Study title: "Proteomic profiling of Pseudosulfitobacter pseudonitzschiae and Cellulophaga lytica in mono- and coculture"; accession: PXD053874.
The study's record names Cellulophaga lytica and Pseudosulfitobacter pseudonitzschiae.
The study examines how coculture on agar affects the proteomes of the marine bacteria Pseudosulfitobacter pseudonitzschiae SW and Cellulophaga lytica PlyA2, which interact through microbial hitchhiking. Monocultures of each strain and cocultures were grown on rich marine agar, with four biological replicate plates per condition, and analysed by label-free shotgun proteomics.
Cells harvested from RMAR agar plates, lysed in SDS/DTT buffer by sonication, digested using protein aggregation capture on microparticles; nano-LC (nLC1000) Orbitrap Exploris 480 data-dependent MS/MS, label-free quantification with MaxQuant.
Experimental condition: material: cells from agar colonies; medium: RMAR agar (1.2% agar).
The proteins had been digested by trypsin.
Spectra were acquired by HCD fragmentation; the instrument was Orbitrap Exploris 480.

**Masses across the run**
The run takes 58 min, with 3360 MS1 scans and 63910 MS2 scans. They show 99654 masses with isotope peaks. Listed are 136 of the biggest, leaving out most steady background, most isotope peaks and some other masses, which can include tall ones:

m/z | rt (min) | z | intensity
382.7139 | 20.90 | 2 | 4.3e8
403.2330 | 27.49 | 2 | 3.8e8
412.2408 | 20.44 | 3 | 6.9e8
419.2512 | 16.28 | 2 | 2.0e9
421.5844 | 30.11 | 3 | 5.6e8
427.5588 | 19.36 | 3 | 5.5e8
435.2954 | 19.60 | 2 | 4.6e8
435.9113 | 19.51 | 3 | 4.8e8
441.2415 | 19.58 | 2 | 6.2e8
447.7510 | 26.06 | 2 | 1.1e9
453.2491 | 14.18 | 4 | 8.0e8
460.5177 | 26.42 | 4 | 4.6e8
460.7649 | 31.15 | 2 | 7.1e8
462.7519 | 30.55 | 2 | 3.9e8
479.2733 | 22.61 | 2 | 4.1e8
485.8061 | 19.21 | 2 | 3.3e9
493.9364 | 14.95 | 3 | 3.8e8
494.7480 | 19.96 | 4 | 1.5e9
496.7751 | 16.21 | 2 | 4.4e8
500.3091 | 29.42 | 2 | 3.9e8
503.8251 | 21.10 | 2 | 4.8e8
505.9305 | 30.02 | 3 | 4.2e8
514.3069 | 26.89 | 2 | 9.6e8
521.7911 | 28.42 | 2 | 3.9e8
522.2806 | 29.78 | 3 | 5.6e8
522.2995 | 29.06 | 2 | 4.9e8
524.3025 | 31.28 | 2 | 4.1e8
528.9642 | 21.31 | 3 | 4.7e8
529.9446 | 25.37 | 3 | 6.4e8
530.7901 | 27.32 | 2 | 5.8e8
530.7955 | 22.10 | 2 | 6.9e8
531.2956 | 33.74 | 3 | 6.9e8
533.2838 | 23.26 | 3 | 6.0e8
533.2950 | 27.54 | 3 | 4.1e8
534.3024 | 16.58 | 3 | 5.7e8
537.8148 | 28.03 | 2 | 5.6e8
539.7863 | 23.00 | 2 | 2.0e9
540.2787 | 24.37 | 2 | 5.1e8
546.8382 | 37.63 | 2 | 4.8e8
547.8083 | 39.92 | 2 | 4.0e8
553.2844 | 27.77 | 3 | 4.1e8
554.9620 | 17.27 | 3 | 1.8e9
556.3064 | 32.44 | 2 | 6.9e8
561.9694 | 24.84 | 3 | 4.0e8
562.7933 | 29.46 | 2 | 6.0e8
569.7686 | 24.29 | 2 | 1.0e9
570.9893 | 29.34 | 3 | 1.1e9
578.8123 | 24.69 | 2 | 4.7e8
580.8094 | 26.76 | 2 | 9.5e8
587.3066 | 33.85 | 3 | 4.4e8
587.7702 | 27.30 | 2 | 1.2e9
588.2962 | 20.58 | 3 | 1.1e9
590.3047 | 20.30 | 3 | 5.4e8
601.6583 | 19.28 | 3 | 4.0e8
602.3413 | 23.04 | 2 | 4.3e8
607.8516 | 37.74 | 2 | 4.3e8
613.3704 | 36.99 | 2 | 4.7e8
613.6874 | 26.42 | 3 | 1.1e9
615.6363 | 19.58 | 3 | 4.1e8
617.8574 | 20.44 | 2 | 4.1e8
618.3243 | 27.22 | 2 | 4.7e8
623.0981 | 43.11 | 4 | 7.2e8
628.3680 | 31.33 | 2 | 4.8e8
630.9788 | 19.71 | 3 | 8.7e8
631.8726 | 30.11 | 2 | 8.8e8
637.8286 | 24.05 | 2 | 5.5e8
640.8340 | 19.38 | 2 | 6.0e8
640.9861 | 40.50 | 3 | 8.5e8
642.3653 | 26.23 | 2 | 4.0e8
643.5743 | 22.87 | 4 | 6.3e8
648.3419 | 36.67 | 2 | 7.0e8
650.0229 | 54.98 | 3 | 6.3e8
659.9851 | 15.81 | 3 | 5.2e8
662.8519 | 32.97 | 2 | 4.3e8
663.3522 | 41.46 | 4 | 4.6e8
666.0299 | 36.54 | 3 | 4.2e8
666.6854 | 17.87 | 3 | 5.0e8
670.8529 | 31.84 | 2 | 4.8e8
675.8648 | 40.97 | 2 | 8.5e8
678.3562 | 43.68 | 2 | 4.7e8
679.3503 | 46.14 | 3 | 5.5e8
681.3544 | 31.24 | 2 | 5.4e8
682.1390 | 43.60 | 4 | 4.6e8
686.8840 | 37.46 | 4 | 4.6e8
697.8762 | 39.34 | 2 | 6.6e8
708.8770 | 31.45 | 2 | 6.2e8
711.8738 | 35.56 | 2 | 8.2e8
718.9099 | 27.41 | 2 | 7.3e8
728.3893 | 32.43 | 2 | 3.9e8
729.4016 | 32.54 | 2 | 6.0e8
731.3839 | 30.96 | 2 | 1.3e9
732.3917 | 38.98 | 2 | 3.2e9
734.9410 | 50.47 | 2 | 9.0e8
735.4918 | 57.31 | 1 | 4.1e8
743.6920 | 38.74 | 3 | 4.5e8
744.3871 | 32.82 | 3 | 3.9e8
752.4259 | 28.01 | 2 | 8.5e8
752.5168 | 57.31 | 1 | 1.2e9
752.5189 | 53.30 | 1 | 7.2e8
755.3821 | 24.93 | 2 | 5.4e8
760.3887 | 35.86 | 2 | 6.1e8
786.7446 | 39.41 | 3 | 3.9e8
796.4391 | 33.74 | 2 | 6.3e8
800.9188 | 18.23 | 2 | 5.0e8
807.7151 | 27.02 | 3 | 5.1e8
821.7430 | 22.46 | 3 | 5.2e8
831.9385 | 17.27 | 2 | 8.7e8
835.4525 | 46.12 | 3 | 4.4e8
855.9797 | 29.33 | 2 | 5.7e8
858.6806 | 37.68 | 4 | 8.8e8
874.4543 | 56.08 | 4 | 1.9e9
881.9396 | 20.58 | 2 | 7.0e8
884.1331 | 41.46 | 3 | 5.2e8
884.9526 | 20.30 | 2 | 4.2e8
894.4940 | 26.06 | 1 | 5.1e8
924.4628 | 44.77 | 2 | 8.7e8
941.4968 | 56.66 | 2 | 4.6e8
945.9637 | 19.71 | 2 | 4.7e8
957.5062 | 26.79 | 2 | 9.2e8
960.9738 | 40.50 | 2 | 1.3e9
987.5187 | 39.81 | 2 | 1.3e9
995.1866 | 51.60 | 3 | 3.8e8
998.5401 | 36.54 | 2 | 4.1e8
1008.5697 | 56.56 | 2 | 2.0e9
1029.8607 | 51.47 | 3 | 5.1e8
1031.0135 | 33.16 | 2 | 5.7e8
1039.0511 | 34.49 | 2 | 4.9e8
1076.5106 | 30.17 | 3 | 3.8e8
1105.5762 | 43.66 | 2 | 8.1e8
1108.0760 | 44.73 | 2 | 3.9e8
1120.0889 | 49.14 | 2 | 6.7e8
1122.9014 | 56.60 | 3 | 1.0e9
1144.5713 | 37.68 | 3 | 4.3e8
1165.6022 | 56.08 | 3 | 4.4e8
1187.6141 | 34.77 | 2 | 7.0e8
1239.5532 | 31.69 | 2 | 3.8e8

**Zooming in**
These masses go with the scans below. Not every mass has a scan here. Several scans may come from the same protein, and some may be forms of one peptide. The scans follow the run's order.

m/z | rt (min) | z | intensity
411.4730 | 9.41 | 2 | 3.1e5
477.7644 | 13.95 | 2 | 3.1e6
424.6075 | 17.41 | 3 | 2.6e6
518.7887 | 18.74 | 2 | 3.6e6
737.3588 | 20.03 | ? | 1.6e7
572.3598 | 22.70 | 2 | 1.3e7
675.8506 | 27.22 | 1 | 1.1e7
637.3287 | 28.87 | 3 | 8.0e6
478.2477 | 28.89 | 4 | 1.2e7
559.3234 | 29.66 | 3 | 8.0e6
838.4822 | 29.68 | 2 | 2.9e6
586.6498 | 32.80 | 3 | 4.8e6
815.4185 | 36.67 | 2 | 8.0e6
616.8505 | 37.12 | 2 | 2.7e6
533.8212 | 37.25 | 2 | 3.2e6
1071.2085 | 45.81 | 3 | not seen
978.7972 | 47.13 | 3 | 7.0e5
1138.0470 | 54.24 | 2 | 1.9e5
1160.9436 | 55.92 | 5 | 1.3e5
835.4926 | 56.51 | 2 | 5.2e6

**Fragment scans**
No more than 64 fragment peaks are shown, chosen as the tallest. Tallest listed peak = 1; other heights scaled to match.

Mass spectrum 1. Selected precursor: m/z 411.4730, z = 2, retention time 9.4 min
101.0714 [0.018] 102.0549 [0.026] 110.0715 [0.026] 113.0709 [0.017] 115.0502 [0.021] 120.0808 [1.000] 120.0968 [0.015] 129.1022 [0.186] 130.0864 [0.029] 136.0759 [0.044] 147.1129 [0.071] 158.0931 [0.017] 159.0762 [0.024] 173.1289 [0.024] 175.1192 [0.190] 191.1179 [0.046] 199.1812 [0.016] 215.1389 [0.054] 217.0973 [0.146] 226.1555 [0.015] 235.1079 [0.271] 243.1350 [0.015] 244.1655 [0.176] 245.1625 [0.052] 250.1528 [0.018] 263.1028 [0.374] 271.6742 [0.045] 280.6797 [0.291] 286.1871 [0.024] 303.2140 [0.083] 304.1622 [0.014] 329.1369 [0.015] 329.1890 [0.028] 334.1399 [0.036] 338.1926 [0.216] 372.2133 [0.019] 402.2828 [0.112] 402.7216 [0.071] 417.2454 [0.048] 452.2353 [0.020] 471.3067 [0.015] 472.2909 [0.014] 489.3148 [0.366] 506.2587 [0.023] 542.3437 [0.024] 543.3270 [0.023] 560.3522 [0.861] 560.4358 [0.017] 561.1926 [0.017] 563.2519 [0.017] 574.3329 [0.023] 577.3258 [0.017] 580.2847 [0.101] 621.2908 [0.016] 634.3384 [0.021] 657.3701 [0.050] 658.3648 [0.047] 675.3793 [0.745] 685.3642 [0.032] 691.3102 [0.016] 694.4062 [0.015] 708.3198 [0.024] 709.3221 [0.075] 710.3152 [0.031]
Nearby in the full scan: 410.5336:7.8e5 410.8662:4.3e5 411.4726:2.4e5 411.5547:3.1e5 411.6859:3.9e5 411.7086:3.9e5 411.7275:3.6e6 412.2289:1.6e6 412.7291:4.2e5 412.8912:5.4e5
Suggested sequence: no confident match
Some peaks fit a peptide that may have been co-isolated: FDASVKR, charge 2, m/z 411.73; its peaks: 175.12 y1 | 263.10 b2 | 303.21 y2 | 334.14 b3 | 402.28 y3 | 489.31 y4 | 560.35 y5 | 675.38 y6

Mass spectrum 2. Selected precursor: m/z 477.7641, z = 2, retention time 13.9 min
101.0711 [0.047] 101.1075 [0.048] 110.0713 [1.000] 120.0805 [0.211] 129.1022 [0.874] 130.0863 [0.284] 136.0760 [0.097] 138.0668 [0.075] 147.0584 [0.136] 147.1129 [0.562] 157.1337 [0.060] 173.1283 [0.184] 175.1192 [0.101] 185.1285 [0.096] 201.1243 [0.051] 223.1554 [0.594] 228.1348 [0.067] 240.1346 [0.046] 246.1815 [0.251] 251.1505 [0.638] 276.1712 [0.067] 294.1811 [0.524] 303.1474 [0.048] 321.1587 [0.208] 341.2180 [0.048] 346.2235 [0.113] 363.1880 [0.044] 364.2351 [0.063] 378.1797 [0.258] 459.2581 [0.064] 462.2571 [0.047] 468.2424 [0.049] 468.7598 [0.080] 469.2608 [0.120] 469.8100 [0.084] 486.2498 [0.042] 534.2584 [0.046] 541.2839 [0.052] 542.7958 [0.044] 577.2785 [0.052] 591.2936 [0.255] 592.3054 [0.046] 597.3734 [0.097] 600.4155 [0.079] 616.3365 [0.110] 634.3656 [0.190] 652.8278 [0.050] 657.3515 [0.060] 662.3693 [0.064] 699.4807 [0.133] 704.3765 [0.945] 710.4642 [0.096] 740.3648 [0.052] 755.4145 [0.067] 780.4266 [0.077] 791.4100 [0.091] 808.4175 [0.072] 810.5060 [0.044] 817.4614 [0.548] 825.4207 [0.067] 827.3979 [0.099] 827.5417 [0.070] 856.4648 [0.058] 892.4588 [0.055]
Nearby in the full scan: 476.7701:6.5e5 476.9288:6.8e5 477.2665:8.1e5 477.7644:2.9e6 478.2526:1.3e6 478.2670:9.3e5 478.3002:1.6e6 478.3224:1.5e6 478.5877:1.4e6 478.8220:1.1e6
Suggested sequence: HLLNVGC[+71.0371]K, probability 90%
Protein: Transcriptional regulator, LacI family (Celly_2428, F0RHH9)
Peak assignments: 101.11 K immonium | 110.07 H immonium | 129.10 y1-H2O | 130.09 y1-NH3 | 147.11 y1 | 223.16 a2 | 228.13 int. LN | 251.15 b2 | 303.15 y2-H2O | 321.16 y2 | 341.22 int. LLN | 346.22 b3-H2O | 364.24 b3 | 378.18 y3 | 468.76 prec-H2O^2 | 591.29 y5 | 634.37 b6 | 704.38 y6 | 808.42 b7 | 817.46 y7

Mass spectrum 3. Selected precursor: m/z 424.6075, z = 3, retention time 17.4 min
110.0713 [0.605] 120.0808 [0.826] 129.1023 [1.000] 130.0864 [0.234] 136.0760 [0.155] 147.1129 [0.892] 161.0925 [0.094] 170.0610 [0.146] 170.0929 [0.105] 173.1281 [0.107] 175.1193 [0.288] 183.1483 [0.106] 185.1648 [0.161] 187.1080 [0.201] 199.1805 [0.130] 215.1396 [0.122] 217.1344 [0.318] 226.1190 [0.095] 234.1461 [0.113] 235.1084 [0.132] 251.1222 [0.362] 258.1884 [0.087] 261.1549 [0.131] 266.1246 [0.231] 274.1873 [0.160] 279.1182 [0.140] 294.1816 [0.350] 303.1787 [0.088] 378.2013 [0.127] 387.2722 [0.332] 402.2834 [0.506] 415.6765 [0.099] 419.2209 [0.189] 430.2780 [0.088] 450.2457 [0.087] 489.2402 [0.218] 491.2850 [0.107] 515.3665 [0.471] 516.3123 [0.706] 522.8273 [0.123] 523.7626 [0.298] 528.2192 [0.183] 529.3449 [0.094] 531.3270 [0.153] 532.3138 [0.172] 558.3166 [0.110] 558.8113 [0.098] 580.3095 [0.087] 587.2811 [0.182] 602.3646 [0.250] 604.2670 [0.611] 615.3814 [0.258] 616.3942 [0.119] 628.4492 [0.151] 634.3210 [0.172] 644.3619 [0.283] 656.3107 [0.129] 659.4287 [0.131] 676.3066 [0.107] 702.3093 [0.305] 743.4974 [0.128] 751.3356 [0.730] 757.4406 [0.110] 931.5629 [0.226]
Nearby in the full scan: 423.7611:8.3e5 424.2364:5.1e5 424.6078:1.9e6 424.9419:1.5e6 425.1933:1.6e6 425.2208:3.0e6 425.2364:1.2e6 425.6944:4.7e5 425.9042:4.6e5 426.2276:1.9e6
Suggested sequence: KVISTDLIVRK, probability 99%
Protein: Transcriptional regulator, LacI family (Celly_2428, F0RHH9)
Peak assignments: 129.10 y1-H2O | 130.09 y1-NH3 | 147.11 y1 | 258.19 y4^2 | 402.28 y3 | 515.37 y4 | 522.83 y9^2 | 529.34 b5 | 628.45 y5 | 644.36 b6 | 757.44 b7 | 931.56 y8

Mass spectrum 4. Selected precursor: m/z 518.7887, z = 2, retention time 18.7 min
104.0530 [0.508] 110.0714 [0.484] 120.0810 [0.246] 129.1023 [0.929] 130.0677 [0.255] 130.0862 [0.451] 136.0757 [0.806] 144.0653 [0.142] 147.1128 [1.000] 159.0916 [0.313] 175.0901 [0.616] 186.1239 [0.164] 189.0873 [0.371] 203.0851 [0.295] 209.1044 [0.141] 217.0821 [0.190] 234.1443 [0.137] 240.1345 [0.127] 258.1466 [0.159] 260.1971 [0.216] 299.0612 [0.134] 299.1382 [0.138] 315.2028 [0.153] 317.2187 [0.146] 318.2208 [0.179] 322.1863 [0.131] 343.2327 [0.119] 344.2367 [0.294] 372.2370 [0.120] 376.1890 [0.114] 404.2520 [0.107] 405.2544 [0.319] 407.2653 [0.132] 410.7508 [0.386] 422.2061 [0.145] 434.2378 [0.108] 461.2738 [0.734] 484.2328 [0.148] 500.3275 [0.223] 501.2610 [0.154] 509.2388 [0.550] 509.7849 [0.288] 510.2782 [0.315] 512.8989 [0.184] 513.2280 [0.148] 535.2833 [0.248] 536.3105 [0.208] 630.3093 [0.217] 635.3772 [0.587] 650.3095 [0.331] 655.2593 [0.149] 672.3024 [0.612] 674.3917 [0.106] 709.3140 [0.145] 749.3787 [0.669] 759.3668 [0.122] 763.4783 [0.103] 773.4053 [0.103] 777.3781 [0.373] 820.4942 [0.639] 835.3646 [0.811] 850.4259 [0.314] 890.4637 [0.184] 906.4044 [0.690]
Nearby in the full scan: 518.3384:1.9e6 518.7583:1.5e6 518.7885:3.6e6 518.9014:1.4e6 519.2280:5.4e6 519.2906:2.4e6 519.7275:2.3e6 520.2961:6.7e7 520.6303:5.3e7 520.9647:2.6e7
Suggested sequence: DTGKVEFIK, probability 99%
Protein: Two component transcriptional regulator, LuxR family (Celly_0732, F0RBU8)
Peak assignments: 120.08 F immonium | 129.10 y1-H2O | 130.09 y1-NH3 | 147.11 y1 | 189.09 a2 | 217.08 b2 | 260.20 y2 | 376.19 int. VEF | 407.27 y3 | 410.75 y7^2 | 461.27 y8^2 | 509.78 prec-H2O^2 | 510.28 prec-NH3^2 | 536.31 y4 | 630.31 b6 | 635.38 y5 | 749.38 a7 | 759.37 b7-H2O | 763.48 y6 | 777.38 b7 | 820.49 y7 | 890.46 b8
Probably co-isolated: MAYYSGMSK, charge 2, m/z 519.23; its peaks: 203.09 b2 | 234.14 y2 | 422.21 y4 | 509.24 y5 | 672.30 y6 | 835.36 y7 | 906.40 y8

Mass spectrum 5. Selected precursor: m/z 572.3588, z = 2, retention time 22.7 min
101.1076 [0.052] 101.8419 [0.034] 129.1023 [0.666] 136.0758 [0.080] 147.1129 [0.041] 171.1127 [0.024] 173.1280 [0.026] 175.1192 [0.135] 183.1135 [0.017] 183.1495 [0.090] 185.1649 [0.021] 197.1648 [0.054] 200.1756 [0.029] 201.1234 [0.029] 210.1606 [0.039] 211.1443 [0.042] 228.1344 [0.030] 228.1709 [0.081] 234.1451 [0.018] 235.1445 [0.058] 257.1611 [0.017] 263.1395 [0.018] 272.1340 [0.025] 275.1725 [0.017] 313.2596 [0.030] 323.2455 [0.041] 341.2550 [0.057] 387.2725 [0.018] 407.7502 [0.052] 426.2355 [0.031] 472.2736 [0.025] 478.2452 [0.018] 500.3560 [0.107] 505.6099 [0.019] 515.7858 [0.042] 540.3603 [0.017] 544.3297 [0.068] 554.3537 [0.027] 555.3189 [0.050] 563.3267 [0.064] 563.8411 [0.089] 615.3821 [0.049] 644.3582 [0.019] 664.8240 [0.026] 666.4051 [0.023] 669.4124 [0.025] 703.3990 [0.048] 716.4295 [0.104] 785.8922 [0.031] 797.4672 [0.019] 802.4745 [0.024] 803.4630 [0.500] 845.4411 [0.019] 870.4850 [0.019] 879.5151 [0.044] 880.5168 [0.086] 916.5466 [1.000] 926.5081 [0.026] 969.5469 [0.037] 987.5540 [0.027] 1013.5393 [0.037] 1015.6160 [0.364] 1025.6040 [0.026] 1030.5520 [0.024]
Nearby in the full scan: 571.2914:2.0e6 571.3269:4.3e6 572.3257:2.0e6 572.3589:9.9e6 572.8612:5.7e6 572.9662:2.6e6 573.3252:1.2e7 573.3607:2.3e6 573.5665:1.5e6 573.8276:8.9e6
Relative to scan 3, this peptide measures about 128.10 Da lighter. The peaks in common include scan 3's b6. Moved by the same mass: scan 3's y4 to 387.27 (y3 here), y5 to 500.36 (y4 here), y8 to 803.46 (y7 here).
Suggested sequence: KVISTDLIVR, probability 99%
Protein: Transcriptional regulator, LacI family (Celly_2428, F0RHH9)
Peak assignments: 101.11 a1 | 173.13 int. IS-CO | 175.12 y1 | 183.11 int. IS-H2O | 200.18 a2 | 201.12 int. IS | 210.16 b2-H2O | 211.14 b2-NH3 | 228.17 b2 | 257.16 y2-NH3 | 313.26 a3 | 323.25 b3-H2O | 341.26 b3 | 387.27 y3 | 500.36 y4 | 563.84 prec-NH3^2 | 615.38 y5 | 644.36 b6 | 716.43 y6 | 803.46 y7 | 916.55 y8 | 1015.62 y9

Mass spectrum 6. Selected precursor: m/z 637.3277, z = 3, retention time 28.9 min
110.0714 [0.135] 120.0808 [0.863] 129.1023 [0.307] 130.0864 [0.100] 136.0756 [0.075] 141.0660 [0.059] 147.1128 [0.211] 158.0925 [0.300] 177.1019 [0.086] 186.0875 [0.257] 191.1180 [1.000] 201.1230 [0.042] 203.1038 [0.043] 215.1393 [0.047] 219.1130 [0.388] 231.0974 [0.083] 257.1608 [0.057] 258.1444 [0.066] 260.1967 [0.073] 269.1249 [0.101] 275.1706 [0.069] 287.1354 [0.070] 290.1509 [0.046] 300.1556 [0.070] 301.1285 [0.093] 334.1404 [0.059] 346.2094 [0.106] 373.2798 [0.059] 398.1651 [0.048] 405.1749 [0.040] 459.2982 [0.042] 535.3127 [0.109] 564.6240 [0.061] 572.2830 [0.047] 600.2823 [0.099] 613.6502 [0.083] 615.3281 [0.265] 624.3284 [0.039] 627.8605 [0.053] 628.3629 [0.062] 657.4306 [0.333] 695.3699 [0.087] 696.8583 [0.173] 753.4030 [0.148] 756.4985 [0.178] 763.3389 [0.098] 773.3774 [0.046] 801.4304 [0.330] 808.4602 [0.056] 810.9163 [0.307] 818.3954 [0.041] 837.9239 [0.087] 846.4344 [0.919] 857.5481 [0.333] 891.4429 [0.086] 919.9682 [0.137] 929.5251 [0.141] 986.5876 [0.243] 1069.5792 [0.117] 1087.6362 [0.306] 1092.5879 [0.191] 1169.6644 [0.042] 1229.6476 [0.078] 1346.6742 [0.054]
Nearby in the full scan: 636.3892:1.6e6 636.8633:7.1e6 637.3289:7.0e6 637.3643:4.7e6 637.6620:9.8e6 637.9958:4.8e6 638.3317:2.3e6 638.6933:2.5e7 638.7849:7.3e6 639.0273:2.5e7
Suggested sequence: AFADLYHYKPNMLAQK, probability 99%
Protein: Transcriptional regulator, LacI family (Celly_2428, F0RHH9)
Peak assignments: 110.07 H immonium | 120.08 F immonium | 129.10 y1-H2O | 130.09 y1-NH3 | 136.08 Y immonium | 147.11 y1 | 191.12 a2 | 219.11 b2 | 257.16 y2-H2O | 258.14 y2-NH3 | 275.17 y2 | 290.15 b3 | 300.16 int. ADL | 301.13 int. YH | 334.14 int. FAD | 346.21 y3 | 405.17 b4 | 459.30 y4 | 564.62 y14^3 | 613.65 y15^3 | 615.33 y10^2 | 696.86 y11^2 | 753.40 y12^2 | 801.43 y7 | 810.92 y13^2 | 837.92 y14-NH3^2 | 846.43 y14^2 | 919.97 y15^2 | 929.53 y8 | 1092.59 y9 | 1229.65 y10
Probably co-isolated: NATETVGNILIK, charge 2, m/z 636.86; its peaks: 186.09 b2 | 260.20 y2 | 287.14 b3 | 373.28 y3 | 657.43 y6 | 756.50 y7 | 857.55 y8 | 986.59 y9 | 1087.64 y10

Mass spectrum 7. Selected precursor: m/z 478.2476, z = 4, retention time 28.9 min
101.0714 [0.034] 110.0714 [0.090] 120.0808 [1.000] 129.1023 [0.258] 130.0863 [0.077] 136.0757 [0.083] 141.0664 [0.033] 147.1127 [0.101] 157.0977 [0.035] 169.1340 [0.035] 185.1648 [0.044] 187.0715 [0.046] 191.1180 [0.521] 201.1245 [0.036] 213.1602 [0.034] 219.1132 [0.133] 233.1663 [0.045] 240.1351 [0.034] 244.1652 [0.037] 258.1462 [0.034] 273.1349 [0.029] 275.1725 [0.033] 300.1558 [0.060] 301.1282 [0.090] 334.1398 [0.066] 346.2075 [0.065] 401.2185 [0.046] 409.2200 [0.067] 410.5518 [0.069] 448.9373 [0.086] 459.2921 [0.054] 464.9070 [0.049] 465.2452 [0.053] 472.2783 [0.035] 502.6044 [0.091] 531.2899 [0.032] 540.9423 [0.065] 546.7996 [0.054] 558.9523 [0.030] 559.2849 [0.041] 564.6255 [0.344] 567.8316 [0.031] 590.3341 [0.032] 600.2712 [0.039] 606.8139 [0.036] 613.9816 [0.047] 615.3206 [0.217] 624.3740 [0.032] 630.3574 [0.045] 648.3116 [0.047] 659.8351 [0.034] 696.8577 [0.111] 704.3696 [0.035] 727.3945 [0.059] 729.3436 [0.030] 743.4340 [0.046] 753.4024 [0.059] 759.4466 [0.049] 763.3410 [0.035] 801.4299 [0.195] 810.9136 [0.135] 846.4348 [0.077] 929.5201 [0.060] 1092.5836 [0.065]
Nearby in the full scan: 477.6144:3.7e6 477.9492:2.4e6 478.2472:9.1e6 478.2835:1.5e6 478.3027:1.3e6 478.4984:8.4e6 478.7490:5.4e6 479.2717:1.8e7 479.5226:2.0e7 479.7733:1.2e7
The same neutral mass as scan 6, at another charge and at about the same time. The peaks in common include that scan's y8, y9, y10^2, y11^2, y12^2, y13^2, y14^2 and y14^3.
Suggested sequence: AFADLYHYKPNMLAQK, probability 99%
Protein: Transcriptional regulator, LacI family (Celly_2428, F0RHH9)
Peak assignments: 101.07 Q immonium | 110.07 H immonium | 120.08 F immonium | 129.10 y1-H2O | 130.09 y1-NH3 | 136.08 Y immonium | 147.11 y1 | 187.07 int. AD | 191.12 a2 | 219.11 b2 | 258.15 y2-NH3 | 273.13 int. YH-CO | 275.17 y2 | 300.16 int. ADL | 301.13 int. YH | 334.14 int. FAD | 346.21 y3 | 401.22 y7^2 | 410.55 y10^3 | 459.29 y4 | 464.91 y11^3 | 465.25 y11^3 isotope | 502.60 y12^3 | 540.94 y13^3 | 546.80 y9^2 | 564.63 y14^3 | 590.33 y5 | 606.81 y10-NH3^2 | 615.32 y10^2 | 696.86 y11^2 | 704.37 y6 | 753.40 y12^2 | 801.43 y7 | 810.91 y13^2 | 846.43 y14^2 | 929.52 y8 | 1092.58 y9

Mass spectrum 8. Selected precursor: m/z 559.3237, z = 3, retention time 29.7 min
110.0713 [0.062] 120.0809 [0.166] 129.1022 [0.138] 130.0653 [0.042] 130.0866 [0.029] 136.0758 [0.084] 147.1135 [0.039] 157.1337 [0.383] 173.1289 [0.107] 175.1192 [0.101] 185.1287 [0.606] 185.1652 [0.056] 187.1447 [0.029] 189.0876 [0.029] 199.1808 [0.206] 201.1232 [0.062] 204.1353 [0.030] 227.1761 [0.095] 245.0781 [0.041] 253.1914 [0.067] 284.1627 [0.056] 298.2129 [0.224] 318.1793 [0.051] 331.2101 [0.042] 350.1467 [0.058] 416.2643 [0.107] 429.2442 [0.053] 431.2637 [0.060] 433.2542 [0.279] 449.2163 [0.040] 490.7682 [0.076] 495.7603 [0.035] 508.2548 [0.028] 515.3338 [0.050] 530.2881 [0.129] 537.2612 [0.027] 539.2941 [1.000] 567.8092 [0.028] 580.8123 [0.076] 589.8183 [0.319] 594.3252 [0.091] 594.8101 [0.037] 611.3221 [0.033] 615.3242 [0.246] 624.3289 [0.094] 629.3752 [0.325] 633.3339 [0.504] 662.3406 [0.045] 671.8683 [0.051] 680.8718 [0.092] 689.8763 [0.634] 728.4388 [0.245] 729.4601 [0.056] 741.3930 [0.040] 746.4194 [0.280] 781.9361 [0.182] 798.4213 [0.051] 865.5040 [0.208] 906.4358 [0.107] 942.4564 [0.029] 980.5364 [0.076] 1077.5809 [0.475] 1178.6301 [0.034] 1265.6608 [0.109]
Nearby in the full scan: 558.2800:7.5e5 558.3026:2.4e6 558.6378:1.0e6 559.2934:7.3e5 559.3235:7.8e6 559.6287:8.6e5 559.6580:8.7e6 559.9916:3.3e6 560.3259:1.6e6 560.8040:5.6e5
Suggested sequence: IAILSTPDHVNVGALR, probability 99%
Protein: Transcriptional regulator, LacI family (Celly_2428, F0RHH9)
Peak assignments: 110.07 H immonium | 157.13 a2 | 175.12 y1 | 185.13 b2 | 189.09 int. ST | 199.18 int. IL-CO | 227.18 int. IL | 298.21 b3 | 350.15 int. PDH | 416.26 y4 | 433.25 y8^2 | 449.22 int. PDHV | 490.77 y9^2 | 515.33 y5 | 530.29 y10-H2O^2 | 539.29 y10^2 | 580.81 y11-H2O^2 | 589.82 y11^2 | 624.33 y12-H2O^2 | 629.38 y6 | 633.33 y12^2 | 680.87 y13-H2O^2 | 689.88 y13^2 | 728.44 y7 | 746.42 y14^2 | 781.94 y15^2 | 865.50 y8 | 980.54 y9 | 1077.58 y10 | 1178.63 y11 | 1265.66 y12
Probably co-isolated: SIKFDANTGFYLNGK, charge 3, m/z 558.96; its peaks: 147.11 y1 | 201.12 b2 | 204.14 y2 | 318.18 y3 | 431.26 y4 | 594.33 y5 | 741.39 y6 | 798.42 y7

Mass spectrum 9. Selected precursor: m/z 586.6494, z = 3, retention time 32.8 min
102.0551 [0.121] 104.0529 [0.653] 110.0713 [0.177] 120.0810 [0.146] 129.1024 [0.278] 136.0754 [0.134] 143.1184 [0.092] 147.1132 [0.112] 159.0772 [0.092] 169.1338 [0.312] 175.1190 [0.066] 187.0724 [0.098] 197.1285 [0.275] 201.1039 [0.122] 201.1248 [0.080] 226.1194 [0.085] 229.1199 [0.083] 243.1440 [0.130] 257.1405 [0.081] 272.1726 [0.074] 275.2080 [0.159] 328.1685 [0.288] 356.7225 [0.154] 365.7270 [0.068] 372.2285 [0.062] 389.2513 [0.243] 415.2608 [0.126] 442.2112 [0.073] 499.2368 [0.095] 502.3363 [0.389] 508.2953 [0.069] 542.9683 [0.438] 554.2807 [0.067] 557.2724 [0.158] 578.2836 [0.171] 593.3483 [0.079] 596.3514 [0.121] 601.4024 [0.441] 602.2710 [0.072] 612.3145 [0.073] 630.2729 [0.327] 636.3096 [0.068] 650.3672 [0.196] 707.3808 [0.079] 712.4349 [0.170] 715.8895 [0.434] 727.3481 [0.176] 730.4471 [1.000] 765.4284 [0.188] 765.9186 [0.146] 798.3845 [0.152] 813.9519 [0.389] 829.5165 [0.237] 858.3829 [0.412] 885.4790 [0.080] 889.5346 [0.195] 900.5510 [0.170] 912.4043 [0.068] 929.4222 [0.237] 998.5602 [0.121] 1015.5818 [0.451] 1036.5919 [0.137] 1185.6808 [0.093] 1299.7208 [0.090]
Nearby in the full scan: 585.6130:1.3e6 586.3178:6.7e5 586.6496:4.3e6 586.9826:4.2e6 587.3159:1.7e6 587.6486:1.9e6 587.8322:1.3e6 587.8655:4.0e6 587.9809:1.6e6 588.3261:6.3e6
Suggested sequence: MPVMNGIDAVEVLNKK, probability 99%
Protein: Two component transcriptional regulator, LuxR family (Celly_0732, F0RBU8)
Peak assignments: 102.06 E immonium | 104.05 M immonium | 129.10 y1-H2O | 147.11 y1 | 159.08 int. DA-CO | 169.13 int. PV-CO | 187.07 int. DA | 197.13 int. PV | 201.10 a2 | 201.12 int. ID-CO | 229.12 int. ID | 243.14 int. NK | 275.21 y2 | 328.17 b3 | 356.72 y6-H2O^2 | 365.73 y6^2 | 372.23 y3-NH3 | 389.25 y3 | 415.26 y7^2 | 442.21 int. PVMN | 499.24 int. PVMNG | 502.34 y4 | 508.30 y9^2 | 542.97 y15^3 | 593.35 y11^2 | 601.40 y5 | 612.31 int. PVMNGI | 630.27 b6 | 650.37 y12^2 | 707.38 y13-NH3^2 | 712.43 y6-H2O | 715.89 y13^2 | 730.45 y6 | 765.43 y14^2 | 813.95 y15^2 | 829.52 y7 | 858.38 b8 | 900.55 y8 | 912.40 b9-NH3 | 929.42 b9 | 998.56 y9-NH3 | 1015.58 y9 | 1185.68 y11 | 1299.72 y12

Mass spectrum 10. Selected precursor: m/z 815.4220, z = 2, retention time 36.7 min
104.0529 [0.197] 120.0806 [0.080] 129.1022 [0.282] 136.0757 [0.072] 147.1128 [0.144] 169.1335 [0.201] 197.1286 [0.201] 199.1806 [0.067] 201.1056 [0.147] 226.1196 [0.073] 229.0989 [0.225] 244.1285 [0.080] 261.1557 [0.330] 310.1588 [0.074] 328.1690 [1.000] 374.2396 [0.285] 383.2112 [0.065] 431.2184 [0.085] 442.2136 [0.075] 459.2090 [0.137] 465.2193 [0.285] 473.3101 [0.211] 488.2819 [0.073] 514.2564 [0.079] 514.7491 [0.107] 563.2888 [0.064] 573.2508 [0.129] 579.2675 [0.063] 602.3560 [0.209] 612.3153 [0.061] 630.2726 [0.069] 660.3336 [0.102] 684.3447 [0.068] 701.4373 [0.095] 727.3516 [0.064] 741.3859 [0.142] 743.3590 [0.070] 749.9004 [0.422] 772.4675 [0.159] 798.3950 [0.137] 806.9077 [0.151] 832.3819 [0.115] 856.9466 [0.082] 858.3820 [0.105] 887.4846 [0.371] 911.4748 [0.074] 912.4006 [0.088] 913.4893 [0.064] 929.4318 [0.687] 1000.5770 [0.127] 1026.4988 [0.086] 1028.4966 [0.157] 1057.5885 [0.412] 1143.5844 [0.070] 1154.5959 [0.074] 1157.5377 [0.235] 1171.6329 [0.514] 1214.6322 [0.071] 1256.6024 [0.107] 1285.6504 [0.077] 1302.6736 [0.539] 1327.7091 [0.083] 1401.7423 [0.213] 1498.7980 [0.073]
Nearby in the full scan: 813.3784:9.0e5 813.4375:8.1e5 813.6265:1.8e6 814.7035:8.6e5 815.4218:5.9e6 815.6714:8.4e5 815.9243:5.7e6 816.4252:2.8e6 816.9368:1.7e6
Relative to scan 9, the neutral mass is about 128.10 Da lighter. Shared peaks include scan 9's b3, b6, b8, b9 and y1. Moved by the same mass: scan 9's y3 to 261.16 (y2 here), y4 to 374.24 (y3 here), y5 to 473.31 (y4 here), y6 to 602.36 (y5 here), y8 to 772.47 (y7 here).
Suggested sequence: MPVMNGIDAVEVLNK, probability 99%
Protein: Two component transcriptional regulator, LuxR family (Celly_0732, F0RBU8)
Peak assignments: 104.05 M immonium | 129.10 y1-H2O | 147.11 y1 | 169.13 int. PV-CO | 197.13 int. PV | 201.11 a2 | 229.10 b2 | 244.13 y2-NH3 | 261.16 y2 | 310.16 b3-H2O | 328.17 b3 | 374.24 y3 | 431.22 a4 | 442.21 int. PVMN | 459.21 b4 | 473.31 y4 | 573.25 b5 | 602.36 y5 | 612.32 int. PVMNGI | 630.27 b6 | 741.39 y14-NH3^2 | 743.36 b7 | 749.90 y14^2 | 772.47 y7 | 806.91 prec-NH3^2 | 858.38 b8 | 887.48 y8 | 912.40 b9-NH3 | 929.43 b9 | 1000.58 y9 | 1028.50 b10 | 1057.59 y10 | 1154.60 y11-NH3 | 1157.54 b11 | 1171.63 y11 | 1256.60 b12 | 1285.65 y12-NH3 | 1302.67 y12 | 1401.74 y13 | 1498.80 y14

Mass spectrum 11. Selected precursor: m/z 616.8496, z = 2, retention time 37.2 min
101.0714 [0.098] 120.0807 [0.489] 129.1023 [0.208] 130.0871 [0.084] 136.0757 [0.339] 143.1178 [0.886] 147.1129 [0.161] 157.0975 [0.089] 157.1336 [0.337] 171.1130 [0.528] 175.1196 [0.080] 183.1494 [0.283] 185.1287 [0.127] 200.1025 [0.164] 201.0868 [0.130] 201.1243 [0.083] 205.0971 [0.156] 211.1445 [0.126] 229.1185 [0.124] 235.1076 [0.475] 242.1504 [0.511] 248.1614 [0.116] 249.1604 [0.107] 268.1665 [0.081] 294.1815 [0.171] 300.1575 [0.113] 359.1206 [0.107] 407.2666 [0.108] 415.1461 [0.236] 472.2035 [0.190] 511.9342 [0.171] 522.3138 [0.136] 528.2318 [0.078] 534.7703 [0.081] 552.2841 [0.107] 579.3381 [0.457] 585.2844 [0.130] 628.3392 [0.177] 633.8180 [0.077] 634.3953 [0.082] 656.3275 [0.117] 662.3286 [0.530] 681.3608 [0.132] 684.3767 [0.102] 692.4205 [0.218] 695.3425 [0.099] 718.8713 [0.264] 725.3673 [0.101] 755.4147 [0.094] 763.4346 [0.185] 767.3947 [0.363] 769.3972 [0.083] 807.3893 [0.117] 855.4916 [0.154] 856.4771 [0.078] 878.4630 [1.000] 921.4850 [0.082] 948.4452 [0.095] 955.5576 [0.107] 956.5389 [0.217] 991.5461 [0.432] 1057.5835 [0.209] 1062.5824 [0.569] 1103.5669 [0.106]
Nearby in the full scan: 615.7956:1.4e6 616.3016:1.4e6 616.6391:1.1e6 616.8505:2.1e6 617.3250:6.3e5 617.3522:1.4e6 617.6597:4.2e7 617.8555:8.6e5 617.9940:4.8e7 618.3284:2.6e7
Suggested sequence: GIAIDENLIFK, probability 99%
Protein: Transcriptional regulator, LacI family (Celly_2428, F0RHH9)
Peak assignments: 120.08 F immonium | 129.10 y1-H2O | 130.09 y1-NH3 | 143.12 a2 | 147.11 y1 | 157.13 int. IA-CO | 171.11 b2 | 185.13 int. IA | 201.12 int. ID-CO | 229.12 int. ID | 242.15 b3 | 294.18 y2 | 300.16 int. AID | 359.12 int. DEN | 407.27 y3 | 472.20 int. IDEN | 579.34 y10-H2O^2 | 634.40 y5 | 695.34 b7-H2O | 763.43 y6 | 878.46 y7 | 991.55 y8 | 1062.58 y9

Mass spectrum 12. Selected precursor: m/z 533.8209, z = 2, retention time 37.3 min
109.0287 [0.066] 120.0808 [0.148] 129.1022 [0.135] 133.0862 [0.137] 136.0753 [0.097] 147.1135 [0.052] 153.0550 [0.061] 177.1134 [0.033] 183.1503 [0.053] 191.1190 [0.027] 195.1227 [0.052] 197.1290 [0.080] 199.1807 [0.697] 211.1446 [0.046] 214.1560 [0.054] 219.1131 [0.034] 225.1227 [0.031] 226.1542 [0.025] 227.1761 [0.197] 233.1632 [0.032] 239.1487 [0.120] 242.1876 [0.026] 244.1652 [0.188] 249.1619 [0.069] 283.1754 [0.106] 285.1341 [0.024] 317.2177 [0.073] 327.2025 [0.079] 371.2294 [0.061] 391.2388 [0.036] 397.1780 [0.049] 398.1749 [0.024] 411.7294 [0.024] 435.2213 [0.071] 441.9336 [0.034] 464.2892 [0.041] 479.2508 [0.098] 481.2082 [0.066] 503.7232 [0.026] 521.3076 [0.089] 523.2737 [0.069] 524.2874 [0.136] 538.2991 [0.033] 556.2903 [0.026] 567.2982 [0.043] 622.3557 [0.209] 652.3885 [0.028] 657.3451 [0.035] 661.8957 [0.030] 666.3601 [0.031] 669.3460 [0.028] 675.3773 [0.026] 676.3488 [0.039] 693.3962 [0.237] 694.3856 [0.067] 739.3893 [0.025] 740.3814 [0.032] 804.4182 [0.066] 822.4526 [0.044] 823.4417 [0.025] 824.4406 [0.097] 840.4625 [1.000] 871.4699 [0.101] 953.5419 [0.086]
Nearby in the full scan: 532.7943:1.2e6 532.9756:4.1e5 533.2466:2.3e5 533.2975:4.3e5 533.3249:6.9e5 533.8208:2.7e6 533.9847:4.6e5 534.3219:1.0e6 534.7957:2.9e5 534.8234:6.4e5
Suggested sequence: IIFATGFGLK, probability 99%
Protein: FAD dependent oxidoreductase (Celly_0755, F0RCB0)
Peak assignments: 120.08 F immonium | 129.10 y1-H2O | 147.11 y1 | 191.12 int. FA-CO | 199.18 a2 | 219.11 int. FA | 227.18 b2 | 242.19 y2-H2O | 317.22 y3 | 411.73 y8-H2O^2 | 464.29 y4 | 521.31 y5 | 622.36 y6 | 675.38 y7-H2O | 693.40 y7 | 822.45 y8-H2O | 823.44 y8-NH3 | 840.46 y8 | 953.54 y9

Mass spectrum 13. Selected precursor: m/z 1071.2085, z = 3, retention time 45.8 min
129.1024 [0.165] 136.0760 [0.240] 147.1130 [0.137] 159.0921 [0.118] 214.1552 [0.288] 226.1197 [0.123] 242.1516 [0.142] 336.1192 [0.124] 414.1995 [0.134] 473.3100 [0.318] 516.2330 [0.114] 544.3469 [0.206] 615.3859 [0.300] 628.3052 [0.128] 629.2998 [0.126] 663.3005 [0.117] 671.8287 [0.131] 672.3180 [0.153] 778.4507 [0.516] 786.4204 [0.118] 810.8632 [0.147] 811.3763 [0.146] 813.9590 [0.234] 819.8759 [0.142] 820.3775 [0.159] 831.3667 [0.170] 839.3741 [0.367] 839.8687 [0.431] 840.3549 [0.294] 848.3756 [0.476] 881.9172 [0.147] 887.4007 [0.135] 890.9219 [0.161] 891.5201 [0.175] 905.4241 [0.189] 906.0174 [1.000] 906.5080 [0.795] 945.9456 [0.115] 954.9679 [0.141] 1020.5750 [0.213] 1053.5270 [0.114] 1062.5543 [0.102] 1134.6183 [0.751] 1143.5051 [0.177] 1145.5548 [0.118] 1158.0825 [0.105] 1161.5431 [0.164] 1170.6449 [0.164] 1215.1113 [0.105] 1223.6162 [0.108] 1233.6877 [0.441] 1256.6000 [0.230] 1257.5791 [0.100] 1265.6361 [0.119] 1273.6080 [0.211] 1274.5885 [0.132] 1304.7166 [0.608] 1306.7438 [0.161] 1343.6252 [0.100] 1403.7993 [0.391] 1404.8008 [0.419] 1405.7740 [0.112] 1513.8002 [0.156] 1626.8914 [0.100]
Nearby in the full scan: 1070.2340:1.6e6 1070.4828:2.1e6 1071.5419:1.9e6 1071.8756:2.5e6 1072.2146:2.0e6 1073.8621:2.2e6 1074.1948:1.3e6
Suggested sequence: QISTFMHNSNLSYDGIVAVNEIYAANVIK, probability 99%
Protein: Transcriptional regulator, LacI family (Celly_2428, F0RHH9)
Peak assignments: 129.10 y1-H2O | 136.08 Y immonium | 147.11 y1 | 214.16 a2 | 242.15 b2 | 336.12 int. YDG | 414.20 b7-H2O^2 | 473.31 y4 | 544.35 y5 | 615.39 y6 | 628.31 b11-H2O^2 | 672.32 b12-NH3^2 | 778.45 y7 | 810.86 b14-H2O^2 | 819.88 b14^2 | 820.38 b14^2 isotope | 839.37 b15-H2O^2 | 839.87 b15-NH3^2 | 848.38 b15^2 | 891.52 y8 | 945.95 b17-NH3^2 | 1020.58 y9 | 1134.62 y10 | 1143.51 b10-NH3 | 1233.69 y11 | 1273.61 b11 | 1304.72 y12 | 1343.63 b12-NH3 | 1403.80 y13 | 1404.80 y13 isotope

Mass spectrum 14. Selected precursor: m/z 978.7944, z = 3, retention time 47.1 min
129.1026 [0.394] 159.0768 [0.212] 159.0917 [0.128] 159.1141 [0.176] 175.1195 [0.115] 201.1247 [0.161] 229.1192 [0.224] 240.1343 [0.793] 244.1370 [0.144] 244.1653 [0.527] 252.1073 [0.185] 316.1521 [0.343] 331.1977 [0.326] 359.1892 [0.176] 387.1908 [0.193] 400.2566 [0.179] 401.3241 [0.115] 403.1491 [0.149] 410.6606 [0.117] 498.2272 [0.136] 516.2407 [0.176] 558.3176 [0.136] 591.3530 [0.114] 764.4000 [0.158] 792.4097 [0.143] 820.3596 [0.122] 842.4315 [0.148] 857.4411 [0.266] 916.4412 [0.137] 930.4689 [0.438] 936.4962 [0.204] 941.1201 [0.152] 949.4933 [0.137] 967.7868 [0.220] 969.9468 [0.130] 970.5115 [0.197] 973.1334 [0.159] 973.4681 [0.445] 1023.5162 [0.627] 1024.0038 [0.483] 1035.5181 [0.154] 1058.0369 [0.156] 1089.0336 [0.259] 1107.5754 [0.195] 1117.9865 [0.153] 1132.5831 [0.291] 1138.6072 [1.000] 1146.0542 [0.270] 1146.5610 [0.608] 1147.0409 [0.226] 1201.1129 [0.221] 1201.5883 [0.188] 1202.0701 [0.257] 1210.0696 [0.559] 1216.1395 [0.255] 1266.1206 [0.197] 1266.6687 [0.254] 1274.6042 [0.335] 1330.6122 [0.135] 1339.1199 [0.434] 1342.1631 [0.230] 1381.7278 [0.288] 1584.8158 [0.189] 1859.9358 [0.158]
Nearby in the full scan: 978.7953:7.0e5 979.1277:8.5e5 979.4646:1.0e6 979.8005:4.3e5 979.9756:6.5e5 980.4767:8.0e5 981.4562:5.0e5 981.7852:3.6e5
Suggested sequence: ASVEEQNMWFEAMDKPSLSYFLSPK, probability 99%
Protein: FAD dependent oxidoreductase (Celly_0755, F0RCB0)
Peak assignments: 129.10 y1-H2O | 159.08 b2 | 159.09 W immonium | 201.12 int. SL | 229.12 int. VE | 240.13 b3-H2O | 244.17 y2 | 316.15 int. SVE | 331.20 y3 | 387.19 b4 | 498.23 b5-H2O | 591.35 y5 | 792.41 y14^2 | 930.47 y16^2 | 973.13 prec-NH3^3 | 973.47 prec-NH3^3 isotope | 1023.52 y17^2 | 1089.03 y18^2 | 1138.61 y10 | 1146.05 y19^2 | 1146.56 y19^2 isotope | 1210.07 y20^2 | 1274.60 y21^2 | 1330.61 y22-NH3^2 | 1339.12 y22^2 | 1381.73 y12 | 1859.94 y16

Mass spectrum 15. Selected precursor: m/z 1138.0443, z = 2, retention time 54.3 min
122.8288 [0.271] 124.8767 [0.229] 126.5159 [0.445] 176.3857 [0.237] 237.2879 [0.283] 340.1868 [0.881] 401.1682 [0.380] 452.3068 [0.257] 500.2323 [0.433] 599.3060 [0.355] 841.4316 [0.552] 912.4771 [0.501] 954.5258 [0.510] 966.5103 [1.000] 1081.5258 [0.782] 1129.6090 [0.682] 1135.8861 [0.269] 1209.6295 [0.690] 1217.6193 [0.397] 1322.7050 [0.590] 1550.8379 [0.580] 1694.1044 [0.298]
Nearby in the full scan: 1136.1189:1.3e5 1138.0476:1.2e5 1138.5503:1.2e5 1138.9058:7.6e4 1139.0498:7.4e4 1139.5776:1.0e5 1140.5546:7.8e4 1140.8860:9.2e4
Suggested sequence: unassigned

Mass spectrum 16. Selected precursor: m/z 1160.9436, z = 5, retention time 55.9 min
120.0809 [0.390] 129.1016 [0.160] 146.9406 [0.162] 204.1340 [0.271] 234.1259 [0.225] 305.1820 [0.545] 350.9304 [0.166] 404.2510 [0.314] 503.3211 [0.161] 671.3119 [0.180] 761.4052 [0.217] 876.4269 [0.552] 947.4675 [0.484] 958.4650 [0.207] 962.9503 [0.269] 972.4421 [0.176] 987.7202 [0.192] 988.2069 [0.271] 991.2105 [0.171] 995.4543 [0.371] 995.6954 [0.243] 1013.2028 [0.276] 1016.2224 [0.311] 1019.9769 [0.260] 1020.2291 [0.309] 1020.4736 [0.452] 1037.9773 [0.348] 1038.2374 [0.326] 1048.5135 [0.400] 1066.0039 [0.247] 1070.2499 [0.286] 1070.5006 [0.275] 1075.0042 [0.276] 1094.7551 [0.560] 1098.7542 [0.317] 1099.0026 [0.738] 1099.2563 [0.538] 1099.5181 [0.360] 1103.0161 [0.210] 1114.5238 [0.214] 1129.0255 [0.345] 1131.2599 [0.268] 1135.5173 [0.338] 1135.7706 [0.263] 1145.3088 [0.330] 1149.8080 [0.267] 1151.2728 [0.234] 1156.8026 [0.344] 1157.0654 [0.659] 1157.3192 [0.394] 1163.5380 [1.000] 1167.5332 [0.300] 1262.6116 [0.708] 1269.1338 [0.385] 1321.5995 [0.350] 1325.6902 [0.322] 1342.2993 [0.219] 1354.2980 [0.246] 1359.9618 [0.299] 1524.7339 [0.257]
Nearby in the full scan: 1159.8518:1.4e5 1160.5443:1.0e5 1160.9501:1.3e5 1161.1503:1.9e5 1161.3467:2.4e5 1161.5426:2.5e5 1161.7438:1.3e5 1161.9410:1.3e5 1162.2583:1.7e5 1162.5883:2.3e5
Suggested sequence: unknown

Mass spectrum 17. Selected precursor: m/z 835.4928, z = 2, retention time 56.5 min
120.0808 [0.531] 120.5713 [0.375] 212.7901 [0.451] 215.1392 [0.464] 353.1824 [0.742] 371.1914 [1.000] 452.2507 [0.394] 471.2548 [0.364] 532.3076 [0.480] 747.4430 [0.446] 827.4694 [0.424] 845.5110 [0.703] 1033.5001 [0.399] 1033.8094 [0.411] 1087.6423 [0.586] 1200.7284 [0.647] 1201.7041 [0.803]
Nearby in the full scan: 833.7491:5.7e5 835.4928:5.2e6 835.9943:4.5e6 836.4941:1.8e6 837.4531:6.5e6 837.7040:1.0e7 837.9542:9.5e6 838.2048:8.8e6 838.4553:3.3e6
Suggested sequence: ELQVLELVLTGLTNK, probability 90%
Protein: Two component transcriptional regulator, LuxR family (Celly_0732, F0RBU8)
Peak assignments: 215.14 a2 | 353.18 b3-H2O | 371.19 b3 | 452.25 b4-H2O | 532.31 y5 | 845.51 y8 | 1087.64 y10 | 1200.73 y11

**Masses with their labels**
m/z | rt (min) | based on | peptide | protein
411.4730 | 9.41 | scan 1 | unlabelled | -
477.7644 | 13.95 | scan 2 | HLLNVGC[+71.0371]K | Transcriptional regulator, LacI family (F0RHH9)
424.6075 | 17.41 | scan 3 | KVISTDLIVRK | Transcriptional regulator, LacI family (F0RHH9)
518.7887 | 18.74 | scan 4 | DTGKVEFIK | Two component transcriptional regulator, LuxR family (F0RBU8)
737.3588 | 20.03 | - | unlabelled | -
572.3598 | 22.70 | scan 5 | KVISTDLIVR | Transcriptional regulator, LacI family (F0RHH9)
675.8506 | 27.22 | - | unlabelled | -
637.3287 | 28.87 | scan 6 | AFADLYHYKPNMLAQK | Transcriptional regulator, LacI family (F0RHH9)
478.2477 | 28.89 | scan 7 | AFADLYHYKPNMLAQK | Transcriptional regulator, LacI family (F0RHH9)
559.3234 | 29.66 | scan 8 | IAILSTPDHVNVGALR | Transcriptional regulator, LacI family (F0RHH9)
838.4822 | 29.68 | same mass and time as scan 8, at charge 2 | IAILSTPDHVNVGALR | Transcriptional regulator, LacI family (F0RHH9)
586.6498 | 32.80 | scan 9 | MPVMNGIDAVEVLNKK | Two component transcriptional regulator, LuxR family (F0RBU8)
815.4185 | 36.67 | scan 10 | MPVMNGIDAVEVLNK | Two component transcriptional regulator, LuxR family (F0RBU8)
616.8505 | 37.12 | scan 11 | GIAIDENLIFK | Transcriptional regulator, LacI family (F0RHH9)
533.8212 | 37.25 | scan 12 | IIFATGFGLK | FAD dependent oxidoreductase (F0RCB0)
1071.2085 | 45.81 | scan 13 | QISTFMHNSNLSYDGIVAVNEIYAANVIK | Transcriptional regulator, LacI family (F0RHH9)
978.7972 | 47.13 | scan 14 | ASVEEQNMWFEAMDKPSLSYFLSPK | FAD dependent oxidoreductase (F0RCB0)
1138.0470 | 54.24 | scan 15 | unlabelled | -
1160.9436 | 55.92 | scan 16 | unlabelled | -
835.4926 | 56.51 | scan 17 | ELQVLELVLTGLTNK | Two component transcriptional regulator, LuxR family (F0RBU8)

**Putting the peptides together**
- Scans 2, 3, 5, 6, 7, 8, 11 and 13: 7 peptides of Transcriptional regulator, LacI family (Celly_2428, F0RHH9). These scans cover residues 41-56, 178-185, 187-202, 214-224, 234-262 and 327-337 of its 345 residues.
- Scans 4, 9, 10 and 17: 4 peptides of Two component transcriptional regulator, LuxR family (Celly_0732, F0RBU8). These scans cover residues 60-75, 108-116 and 166-180 of its 222 residues.
- Scans 12 and 14: 2 peptides of FAD dependent oxidoreductase (Celly_0755, F0RCB0). These scans cover residues 92-116 and 186-195 of its 353 residues.